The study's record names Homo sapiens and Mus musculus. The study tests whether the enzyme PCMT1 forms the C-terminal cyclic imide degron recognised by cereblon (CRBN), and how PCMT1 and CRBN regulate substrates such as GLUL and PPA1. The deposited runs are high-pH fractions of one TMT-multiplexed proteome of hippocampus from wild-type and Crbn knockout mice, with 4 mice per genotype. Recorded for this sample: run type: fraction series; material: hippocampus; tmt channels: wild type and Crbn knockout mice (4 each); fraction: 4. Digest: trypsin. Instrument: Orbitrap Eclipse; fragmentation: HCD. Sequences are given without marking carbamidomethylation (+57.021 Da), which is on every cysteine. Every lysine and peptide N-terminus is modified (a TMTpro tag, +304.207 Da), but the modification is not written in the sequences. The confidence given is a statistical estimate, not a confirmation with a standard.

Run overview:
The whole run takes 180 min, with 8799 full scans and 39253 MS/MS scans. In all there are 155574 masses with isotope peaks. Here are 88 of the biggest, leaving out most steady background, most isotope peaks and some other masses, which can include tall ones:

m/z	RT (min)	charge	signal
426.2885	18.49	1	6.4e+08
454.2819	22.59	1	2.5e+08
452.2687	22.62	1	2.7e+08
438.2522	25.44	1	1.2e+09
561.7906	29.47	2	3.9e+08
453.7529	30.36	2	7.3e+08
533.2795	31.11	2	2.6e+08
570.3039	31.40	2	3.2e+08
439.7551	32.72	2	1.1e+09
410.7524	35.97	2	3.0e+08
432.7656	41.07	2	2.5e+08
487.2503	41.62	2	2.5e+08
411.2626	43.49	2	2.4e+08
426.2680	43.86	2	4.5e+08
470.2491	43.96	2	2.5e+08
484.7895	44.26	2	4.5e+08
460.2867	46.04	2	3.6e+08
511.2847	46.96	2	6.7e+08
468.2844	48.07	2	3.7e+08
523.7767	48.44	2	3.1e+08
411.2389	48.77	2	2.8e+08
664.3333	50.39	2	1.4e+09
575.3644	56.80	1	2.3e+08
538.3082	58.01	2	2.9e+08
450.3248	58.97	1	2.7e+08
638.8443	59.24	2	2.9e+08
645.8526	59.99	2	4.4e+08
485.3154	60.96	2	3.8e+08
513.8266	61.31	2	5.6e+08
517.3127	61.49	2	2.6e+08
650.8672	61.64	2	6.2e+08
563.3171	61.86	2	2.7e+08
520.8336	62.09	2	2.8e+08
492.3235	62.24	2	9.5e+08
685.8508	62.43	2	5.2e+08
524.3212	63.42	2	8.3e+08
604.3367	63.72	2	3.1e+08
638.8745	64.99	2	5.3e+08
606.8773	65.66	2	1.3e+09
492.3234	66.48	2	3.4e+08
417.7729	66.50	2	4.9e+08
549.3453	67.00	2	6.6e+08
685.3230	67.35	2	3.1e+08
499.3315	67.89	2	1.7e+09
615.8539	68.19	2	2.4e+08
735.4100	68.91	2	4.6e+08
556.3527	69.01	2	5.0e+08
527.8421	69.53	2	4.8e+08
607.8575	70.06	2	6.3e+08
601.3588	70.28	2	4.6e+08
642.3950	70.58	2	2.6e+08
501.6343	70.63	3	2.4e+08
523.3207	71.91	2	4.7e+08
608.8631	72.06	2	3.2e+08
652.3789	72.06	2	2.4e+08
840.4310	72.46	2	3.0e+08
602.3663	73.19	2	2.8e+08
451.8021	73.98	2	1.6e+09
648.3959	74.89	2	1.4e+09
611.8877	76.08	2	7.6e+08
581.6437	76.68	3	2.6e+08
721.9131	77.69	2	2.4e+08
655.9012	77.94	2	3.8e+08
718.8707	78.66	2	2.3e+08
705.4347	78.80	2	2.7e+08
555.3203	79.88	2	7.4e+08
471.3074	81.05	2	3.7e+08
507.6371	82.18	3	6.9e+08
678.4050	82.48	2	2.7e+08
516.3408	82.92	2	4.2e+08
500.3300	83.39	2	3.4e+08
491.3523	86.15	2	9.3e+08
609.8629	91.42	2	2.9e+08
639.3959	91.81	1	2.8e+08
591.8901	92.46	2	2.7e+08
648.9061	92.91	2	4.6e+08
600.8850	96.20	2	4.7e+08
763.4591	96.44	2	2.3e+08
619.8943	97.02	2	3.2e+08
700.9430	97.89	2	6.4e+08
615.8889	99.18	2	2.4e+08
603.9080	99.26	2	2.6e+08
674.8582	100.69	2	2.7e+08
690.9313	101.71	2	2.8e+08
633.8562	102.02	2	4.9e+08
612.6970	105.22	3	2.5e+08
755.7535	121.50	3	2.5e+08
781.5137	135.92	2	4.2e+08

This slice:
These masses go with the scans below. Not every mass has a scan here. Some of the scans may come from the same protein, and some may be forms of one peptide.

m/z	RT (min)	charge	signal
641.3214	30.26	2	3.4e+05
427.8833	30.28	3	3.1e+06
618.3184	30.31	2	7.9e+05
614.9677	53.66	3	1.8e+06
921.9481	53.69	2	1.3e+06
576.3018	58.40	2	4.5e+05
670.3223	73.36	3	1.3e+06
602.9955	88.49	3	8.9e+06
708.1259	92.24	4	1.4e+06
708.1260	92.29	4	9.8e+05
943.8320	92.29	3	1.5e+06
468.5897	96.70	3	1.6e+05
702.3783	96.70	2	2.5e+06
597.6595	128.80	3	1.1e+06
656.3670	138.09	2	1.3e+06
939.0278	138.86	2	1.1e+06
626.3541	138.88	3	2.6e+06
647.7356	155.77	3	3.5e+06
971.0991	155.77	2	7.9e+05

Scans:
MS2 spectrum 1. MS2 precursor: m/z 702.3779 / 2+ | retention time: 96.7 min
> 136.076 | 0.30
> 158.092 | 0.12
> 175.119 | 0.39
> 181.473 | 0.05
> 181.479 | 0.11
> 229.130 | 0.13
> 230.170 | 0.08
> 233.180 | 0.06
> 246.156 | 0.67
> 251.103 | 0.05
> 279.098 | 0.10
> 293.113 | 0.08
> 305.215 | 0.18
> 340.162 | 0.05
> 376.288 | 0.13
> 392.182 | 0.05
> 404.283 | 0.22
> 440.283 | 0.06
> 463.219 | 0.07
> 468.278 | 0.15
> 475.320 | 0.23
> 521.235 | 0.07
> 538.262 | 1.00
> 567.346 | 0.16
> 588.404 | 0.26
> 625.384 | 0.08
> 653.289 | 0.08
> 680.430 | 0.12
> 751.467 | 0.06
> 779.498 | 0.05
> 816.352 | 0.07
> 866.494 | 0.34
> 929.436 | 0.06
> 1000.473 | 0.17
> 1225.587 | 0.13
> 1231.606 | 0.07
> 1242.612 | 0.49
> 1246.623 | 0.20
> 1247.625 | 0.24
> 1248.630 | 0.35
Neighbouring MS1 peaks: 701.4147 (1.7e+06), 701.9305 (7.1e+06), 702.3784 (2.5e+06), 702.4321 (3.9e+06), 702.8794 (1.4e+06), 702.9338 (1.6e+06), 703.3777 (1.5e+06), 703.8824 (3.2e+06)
Best candidate: VALYDYEAR
Confidence in the match: 0.99
Source protein: Tyrosine-protein kinase Yes (Yes1, Q04736) (or a close relative)
Fragment ions:
175.119: y(1) +R
246.156: y(2) +A
538.262: y(4) +YE
653.289: y(5) +D
816.352: y(6) +Y
929.436: y(7) +L
1000.473: y(8) +A
404.283: b(1) +V
475.320: b(2) +A
588.404: b(3) +L
751.467: b(4) +Y
866.494: b(5) +D
158.092: y(1)-NH3
229.130: y(2)-NH3
521.235: y(4)-NH3
376.288: a(1)
251.103: internal YD-CO
279.098: internal YD
293.113: internal YE
392.182: internal LYD
463.219: internal ALYD
136.076: immonium Y
305.215: intact tag

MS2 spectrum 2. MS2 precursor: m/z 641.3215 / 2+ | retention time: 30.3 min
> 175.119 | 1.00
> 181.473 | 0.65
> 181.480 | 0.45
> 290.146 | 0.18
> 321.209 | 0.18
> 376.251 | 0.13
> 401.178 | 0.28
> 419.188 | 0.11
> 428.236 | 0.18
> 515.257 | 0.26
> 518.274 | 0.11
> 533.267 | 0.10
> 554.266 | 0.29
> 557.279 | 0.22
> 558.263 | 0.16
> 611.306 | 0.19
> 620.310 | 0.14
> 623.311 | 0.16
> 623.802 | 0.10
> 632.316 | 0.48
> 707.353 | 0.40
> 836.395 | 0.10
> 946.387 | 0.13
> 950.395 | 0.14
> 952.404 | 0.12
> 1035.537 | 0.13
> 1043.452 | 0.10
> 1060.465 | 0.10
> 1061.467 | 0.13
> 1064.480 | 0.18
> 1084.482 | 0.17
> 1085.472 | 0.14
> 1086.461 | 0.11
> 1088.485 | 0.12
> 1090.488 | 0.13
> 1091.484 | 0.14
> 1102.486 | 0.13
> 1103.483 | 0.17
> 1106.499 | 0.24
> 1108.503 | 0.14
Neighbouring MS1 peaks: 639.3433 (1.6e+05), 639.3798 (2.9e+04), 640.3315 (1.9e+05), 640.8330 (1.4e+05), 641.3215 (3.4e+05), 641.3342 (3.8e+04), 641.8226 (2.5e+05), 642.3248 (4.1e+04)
Best candidate: ASEDERDR
Confidence in the match: 0.98
Source protein: Tropomyosin 1, alpha (Tpm1, F8WID5)
Fragment ions:
175.119: y(1) +R
290.146: y(2) +D
376.251: b(1) +A
707.353: b(4) +SED
836.395: b(5) +E
554.266: b(7)^2 +RD
428.236: y(3)-H2O
557.279: y(4)-H2O
558.263: y(4)-NH3
401.178: y(6)-H2O^2
1090.488: b(7)-NH3
632.316: precursor-H2O^2
1091.484: b(7)-NH3 isotope

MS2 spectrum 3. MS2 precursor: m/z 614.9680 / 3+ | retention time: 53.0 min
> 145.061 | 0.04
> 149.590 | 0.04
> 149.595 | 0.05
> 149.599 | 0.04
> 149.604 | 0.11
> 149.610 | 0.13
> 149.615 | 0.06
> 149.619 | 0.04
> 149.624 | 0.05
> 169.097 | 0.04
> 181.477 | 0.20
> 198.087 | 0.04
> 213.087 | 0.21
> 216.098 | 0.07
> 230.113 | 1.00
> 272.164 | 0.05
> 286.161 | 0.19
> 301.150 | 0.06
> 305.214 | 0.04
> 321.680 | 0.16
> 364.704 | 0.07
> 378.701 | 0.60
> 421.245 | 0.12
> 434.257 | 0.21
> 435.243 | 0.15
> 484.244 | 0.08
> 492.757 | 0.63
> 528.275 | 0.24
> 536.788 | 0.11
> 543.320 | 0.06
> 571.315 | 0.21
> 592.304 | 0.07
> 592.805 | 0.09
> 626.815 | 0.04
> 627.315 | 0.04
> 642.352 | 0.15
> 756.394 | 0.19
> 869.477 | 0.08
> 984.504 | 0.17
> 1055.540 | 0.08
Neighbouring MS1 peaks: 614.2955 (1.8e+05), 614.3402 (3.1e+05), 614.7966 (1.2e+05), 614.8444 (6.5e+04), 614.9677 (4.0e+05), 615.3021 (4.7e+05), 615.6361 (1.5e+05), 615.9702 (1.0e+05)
Best candidate: EHANIDAQSGSQAPN
Confidence in the match: 0.99
Source protein: NAD-dependent protein deacetylase sirtuin-2 (Sirt2, Q8VDQ8)
Fragment ions:
230.113: y(2) +PN
301.150: y(3) +A
434.257: b(1) +E
571.315: b(2) +H
286.161: b(2)^2
642.352: b(3) +A
321.680: b(3)^2
756.394: b(4) +N
378.701: b(4)^2
869.477: b(5) +I
435.243: b(5)^2
984.504: b(6) +D
492.757: b(6)^2
1055.540: b(7) +A
528.275: b(7)^2
592.304: b(8)^2 +Q
213.087: y(2)-NH3
484.244: b(6)-NH3^2
626.815: b(9)-H2O^2
543.320: a(2)
145.061: internal SG
169.097: internal AP
198.087: internal QS-H2O
216.098: internal QS
305.214: intact tag
592.805: b(8)^2 isotope
627.315: b(9)-H2O^2 isotope

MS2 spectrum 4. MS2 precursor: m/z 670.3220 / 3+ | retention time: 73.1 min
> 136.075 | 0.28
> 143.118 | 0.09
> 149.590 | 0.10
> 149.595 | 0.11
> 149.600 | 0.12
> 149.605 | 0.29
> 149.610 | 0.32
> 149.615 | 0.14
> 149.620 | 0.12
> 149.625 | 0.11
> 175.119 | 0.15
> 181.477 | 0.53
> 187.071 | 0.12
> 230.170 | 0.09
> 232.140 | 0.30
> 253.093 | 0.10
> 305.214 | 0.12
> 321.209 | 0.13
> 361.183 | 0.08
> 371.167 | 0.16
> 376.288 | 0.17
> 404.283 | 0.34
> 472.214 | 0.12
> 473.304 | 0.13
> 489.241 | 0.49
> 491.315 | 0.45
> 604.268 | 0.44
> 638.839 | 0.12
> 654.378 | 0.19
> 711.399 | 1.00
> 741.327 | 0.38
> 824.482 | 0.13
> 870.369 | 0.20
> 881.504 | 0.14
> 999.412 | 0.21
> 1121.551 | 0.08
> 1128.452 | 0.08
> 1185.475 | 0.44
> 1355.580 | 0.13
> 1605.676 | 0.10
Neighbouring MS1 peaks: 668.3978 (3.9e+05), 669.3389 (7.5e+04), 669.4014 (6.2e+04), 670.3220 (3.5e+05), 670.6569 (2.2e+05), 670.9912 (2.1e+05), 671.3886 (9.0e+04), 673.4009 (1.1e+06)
Best candidate: VSYGIGEEEHDQEGR
Confidence in the match: 0.99
Source protein: DNA repair nuclease/redox regulator APEX1 (Apex1, P28352)
Fragment ions:
175.119: y(1) +R
232.140: y(2) +G
361.183: y(3) +E
489.241: y(4) +Q
604.268: y(5) +D
741.327: y(6) +H
371.167: y(6)^2
870.369: y(7) +E
999.412: y(8) +E
1128.452: y(9) +E
1185.475: y(10) +G
1355.580: y(12) +GI
1605.676: y(14) +SY
404.283: b(1) +V
491.315: b(2) +S
654.378: b(3) +Y
711.399: b(4) +G
824.482: b(5) +I
881.504: b(6) +G
472.214: y(4)-NH3
473.304: b(2)-H2O
376.288: a(1)
187.071: internal GE
253.093: internal HD
136.075: immonium Y
305.214: intact tag

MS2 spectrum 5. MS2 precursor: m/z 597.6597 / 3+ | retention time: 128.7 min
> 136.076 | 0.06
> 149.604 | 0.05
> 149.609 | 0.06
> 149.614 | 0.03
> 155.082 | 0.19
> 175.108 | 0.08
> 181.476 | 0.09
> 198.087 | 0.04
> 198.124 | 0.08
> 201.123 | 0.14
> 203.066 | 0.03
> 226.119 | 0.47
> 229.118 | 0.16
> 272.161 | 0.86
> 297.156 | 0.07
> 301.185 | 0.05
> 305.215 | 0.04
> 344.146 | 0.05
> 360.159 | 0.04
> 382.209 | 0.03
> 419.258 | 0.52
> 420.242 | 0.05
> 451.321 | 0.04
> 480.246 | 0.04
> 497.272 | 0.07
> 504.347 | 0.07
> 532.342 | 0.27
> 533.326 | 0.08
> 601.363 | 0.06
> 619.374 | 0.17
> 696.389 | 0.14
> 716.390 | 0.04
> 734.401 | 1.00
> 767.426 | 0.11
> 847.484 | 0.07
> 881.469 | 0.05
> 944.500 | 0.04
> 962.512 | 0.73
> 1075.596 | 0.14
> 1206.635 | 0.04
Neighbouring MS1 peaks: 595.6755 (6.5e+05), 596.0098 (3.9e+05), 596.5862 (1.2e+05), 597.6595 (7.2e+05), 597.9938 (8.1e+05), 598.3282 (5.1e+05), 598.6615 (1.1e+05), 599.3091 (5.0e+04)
Best candidate: NLSDIGWPVFEIP
Confidence in the match: 0.80
Source protein: Mitogen-activated protein kinase kinase kinase 4 (Map3k4, O08648), if the peptide is right
Fragment ions:
419.258: b(1) +N
532.342: b(2) +L
619.374: b(3) +S
734.401: b(4) +D
847.484: b(5) +I
601.363: b(3)-H2O
716.390: b(4)-H2O
504.347: a(2)
305.215: intact tag

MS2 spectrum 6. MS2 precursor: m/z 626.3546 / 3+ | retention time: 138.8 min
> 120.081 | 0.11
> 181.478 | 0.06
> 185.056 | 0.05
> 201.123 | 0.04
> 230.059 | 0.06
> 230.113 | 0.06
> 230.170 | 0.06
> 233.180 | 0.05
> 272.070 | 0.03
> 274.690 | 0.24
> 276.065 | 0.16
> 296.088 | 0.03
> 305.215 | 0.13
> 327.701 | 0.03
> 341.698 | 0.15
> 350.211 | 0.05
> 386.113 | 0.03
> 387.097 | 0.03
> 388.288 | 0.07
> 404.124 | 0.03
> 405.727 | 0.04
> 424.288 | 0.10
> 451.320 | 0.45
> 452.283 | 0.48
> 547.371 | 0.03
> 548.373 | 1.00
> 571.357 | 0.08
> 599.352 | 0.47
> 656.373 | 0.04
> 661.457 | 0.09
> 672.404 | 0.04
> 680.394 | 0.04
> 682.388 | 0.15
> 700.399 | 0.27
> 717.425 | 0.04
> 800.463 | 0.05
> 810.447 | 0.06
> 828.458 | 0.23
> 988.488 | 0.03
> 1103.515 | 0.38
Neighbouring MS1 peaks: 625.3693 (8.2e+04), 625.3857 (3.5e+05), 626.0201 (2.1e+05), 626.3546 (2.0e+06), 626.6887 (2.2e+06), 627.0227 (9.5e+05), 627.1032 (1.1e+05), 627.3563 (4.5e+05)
Best candidate: FFTQCDILPK
Confidence in the match: 0.99
Source protein: Cullin-5 (Cul5, Q9D5V5)
Fragment ions:
451.320: y(1) +K
548.373: y(2) +P
274.690: y(2)^2
661.457: y(3) +L
452.283: b(1) +F
599.352: b(2) +F
700.399: b(3) +T
828.458: b(4) +Q
988.488: b(5) +C
1103.515: b(6) +D
682.388: b(3)-H2O
810.447: b(4)-H2O
424.288: a(1)
571.357: a(2)
672.404: a(3)
800.463: a(4)
230.113: internal TQ
276.065: internal CD
404.124: internal QCD
120.081: immonium F
305.215: intact tag

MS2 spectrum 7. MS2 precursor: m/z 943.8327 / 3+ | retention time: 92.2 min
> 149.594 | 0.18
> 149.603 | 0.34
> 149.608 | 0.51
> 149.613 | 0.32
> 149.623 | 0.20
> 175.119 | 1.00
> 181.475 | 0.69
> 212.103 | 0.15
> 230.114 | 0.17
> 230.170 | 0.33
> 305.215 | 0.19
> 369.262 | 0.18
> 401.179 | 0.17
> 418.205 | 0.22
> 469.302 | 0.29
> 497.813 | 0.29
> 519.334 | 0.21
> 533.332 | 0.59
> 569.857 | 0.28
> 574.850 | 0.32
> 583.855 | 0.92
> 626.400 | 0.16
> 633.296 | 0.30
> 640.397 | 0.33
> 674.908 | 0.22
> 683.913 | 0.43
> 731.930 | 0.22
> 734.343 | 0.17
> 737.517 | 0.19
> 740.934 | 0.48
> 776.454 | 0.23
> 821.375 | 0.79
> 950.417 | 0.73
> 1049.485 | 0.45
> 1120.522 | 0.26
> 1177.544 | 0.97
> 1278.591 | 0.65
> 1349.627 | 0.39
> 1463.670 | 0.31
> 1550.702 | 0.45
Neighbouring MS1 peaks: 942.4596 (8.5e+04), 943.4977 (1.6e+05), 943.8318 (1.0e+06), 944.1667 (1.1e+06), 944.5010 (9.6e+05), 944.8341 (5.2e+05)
Best candidate: KAEGATLSNATGAVESTSQAGDR
Confidence in the match: 0.99
Source protein: Protein kinase C and casein kinase substrate in neurons protein 1 (Pacsin1, Q61644)
Fragment ions:
175.119: y(1) +R
418.205: y(4) +AGD
633.296: y(6) +SQ
734.343: y(7) +T
821.375: y(8) +S
950.417: y(9) +E
1049.485: y(10) +V
1120.522: y(11) +A
1177.544: y(12) +G
1278.591: y(13) +T
1349.627: y(14) +A
1463.670: y(15) +N
1550.702: y(16) +S
737.517: b(1) +K
369.262: b(1)^2
469.302: b(3)^2 +AE
497.813: b(4)^2 +G
533.332: b(5)^2 +A
583.855: b(6)^2 +T
640.397: b(7)^2 +L
683.913: b(8)^2 +S
740.934: b(9)^2 +N
776.454: b(10)^2 +A
401.179: y(4)-NH3
574.850: b(6)-H2O^2
674.908: b(8)-H2O^2
731.930: b(9)-H2O^2
212.103: internal GAT-H2O
230.114: internal GAT
305.215: intact tag

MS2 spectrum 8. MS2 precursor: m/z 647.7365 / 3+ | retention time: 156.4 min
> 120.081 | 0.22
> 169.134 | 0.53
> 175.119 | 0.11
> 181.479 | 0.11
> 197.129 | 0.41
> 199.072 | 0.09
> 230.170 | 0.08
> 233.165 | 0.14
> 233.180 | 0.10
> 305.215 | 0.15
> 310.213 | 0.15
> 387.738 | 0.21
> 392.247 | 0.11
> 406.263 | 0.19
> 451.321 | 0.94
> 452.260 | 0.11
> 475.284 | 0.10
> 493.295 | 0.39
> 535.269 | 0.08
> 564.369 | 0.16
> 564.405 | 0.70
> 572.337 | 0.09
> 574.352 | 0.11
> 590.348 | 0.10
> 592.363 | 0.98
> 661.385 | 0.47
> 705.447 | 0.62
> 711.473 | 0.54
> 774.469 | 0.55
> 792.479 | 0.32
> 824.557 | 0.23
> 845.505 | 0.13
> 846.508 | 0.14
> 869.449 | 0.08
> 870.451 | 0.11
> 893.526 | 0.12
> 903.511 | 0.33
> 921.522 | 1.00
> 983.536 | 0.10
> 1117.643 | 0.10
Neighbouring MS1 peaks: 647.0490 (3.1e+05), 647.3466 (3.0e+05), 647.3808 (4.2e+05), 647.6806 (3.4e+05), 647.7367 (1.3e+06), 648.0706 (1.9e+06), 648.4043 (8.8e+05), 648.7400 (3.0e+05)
Best candidate: STVLSEPVLFLK
Confidence in the match: 0.99
Source protein: Oxaloacetate tautomerase FAHD1, mitochondrial (Fahd1, Q8R0F8)
Fragment ions:
451.321: y(1) +K
564.405: y(2) +L
711.473: y(3) +F
824.557: y(4) +L
392.247: b(1) +S
493.295: b(2) +T
592.363: b(3) +V
705.447: b(4) +L
792.479: b(5) +S
921.522: b(6) +E
1117.643: b(8) +PV
475.284: b(2)-H2O
574.352: b(3)-H2O
774.469: b(5)-H2O
903.511: b(6)-H2O
564.369: a(3)
893.526: a(6)
169.134: internal PV-CO
197.129: internal PV
310.213: internal PVL
120.081: immonium F
305.215: intact tag

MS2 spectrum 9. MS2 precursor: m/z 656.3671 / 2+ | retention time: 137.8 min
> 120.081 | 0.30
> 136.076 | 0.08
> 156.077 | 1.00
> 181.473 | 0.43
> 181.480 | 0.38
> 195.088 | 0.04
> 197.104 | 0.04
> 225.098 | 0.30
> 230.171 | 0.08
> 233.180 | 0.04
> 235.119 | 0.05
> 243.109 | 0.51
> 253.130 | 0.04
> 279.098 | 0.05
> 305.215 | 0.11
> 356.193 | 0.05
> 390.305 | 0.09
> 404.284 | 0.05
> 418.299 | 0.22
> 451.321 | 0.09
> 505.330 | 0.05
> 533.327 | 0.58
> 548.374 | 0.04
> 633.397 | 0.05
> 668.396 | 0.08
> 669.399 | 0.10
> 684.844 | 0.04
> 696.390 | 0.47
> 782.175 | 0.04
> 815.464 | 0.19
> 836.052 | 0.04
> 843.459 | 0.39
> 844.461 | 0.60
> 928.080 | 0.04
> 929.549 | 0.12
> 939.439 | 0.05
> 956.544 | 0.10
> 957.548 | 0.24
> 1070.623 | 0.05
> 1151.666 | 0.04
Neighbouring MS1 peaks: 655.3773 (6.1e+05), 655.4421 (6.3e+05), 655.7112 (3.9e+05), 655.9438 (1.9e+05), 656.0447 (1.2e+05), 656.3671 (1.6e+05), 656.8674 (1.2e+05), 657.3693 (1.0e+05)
Best candidate: LDYFLLSH
Confidence in the match: 0.99
Source protein: DNA repair nuclease/redox regulator APEX1 (Apex1, P28352)
Fragment ions:
156.077: y(1) +H
243.109: y(2) +S
356.193: y(3) +L
418.299: b(1) +L
533.327: b(2) +D
696.390: b(3) +Y
843.459: b(4) +F
956.544: b(5) +L
225.098: y(2)-H2O
390.305: a(1)
505.330: a(2)
668.396: a(3)
815.464: a(4)
279.098: internal DY
120.081: immonium F
136.076: immonium Y
305.215: intact tag

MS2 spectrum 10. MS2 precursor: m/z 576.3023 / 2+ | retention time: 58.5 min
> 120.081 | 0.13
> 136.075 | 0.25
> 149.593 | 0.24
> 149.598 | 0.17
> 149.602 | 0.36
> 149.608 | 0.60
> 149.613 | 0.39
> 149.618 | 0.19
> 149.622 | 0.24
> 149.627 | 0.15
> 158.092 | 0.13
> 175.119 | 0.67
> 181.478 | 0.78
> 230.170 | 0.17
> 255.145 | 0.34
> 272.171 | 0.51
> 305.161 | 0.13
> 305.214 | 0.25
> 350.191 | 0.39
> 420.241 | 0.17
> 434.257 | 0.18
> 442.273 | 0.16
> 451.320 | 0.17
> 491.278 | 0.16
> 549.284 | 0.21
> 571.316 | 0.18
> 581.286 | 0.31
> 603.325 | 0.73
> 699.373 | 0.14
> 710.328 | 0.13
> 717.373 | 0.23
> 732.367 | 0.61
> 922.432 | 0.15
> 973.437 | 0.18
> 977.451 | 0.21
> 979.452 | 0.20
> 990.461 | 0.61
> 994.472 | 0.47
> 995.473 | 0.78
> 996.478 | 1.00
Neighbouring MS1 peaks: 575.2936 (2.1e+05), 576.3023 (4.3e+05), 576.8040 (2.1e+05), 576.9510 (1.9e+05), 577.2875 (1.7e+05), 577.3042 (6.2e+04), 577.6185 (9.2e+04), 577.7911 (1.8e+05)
Best candidate: DEPAYPR
Confidence in the match: 0.98
Source protein: Mitogen-activated protein kinase kinase kinase 4 (Map3k4, O08648)
Fragment ions:
175.119: y(1) +R
272.171: y(2) +P
603.325: y(5) +PAY
732.367: y(6) +E
420.241: b(1) +D
549.284: b(2) +E
717.373: b(4) +PA
158.092: y(1)-NH3
255.145: y(2)-NH3
136.075: immonium Y
305.214: intact tag

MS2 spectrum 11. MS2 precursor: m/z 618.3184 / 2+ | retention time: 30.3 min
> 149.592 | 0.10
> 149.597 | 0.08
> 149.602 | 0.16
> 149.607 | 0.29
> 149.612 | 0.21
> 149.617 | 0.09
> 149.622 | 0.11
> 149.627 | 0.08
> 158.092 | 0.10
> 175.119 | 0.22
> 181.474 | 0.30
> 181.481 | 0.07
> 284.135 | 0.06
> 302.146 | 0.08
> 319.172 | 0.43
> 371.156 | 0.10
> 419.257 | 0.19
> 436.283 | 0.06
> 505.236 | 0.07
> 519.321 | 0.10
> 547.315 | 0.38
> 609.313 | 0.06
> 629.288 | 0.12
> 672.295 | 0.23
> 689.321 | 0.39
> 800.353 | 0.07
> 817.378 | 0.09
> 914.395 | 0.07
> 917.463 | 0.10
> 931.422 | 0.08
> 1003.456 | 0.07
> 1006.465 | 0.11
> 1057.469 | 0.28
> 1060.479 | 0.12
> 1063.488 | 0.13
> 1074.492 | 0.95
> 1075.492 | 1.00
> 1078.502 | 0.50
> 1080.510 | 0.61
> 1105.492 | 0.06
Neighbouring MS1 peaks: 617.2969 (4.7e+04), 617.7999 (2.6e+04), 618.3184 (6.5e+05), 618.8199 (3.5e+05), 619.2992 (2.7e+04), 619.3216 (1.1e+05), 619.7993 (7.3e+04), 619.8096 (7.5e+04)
Best candidate: NQPSGEGSR
Confidence in the match: 0.99
Source protein: Ataxin-1-like (Atxn1l, P0C7T6)
Fragment ions:
175.119: y(1) +R
319.172: y(3) +GS
505.236: y(5) +GE
689.321: y(7) +PS
817.378: y(8) +Q
419.257: b(1) +N
547.315: b(2) +Q
917.463: b(6)
158.092: y(1)-NH3
302.146: y(3)-NH3
672.295: y(7)-NH3
800.353: y(8)-NH3
519.321: a(2)
609.313: precursor-H2O^2
371.156: internal PSGE

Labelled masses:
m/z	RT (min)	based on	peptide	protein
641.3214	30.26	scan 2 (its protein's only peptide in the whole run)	ASEDERDR	Tpm1 (rests on one peptide)
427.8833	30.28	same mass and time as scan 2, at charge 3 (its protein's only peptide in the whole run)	ASEDERDR	Tpm1 (rests on one peptide)
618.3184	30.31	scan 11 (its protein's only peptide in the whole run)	NQPSGEGSR	Atxn1l (rests on one peptide)
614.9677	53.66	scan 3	EHANIDAQSGSQAPN	Sirt2
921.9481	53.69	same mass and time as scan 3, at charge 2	EHANIDAQSGSQAPN	Sirt2
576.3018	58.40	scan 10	DEPAYPR	Map3k4
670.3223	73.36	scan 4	VSYGIGEEEHDQEGR	Apex1
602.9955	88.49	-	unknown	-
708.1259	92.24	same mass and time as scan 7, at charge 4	KAEGATLSNATGAVESTSQAGDR	Pacsin1
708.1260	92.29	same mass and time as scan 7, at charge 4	KAEGATLSNATGAVESTSQAGDR	Pacsin1
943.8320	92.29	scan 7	KAEGATLSNATGAVESTSQAGDR	Pacsin1
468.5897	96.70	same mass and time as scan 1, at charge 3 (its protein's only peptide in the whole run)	VALYDYEAR	Yes1 (or a close relative) (rests on one peptide)
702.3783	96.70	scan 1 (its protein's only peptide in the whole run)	VALYDYEAR	Yes1 (or a close relative) (rests on one peptide)
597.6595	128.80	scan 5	NLSDIGWPVFEIP (uncertain)	Map3k4, if the peptide is right
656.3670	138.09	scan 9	LDYFLLSH	Apex1
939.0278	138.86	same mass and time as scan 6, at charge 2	FFTQCDILPK	Cul5
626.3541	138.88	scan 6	FFTQCDILPK	Cul5
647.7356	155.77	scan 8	STVLSEPVLFLK	Fahd1
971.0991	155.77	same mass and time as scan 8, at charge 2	STVLSEPVLFLK	Fahd1

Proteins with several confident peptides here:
- Scans 4 and 9: 2 peptides of DNA repair nuclease/redox regulator APEX1 (Apex1, P28352). These scans cover residues 141-155 and 281-288 of its 317 residues.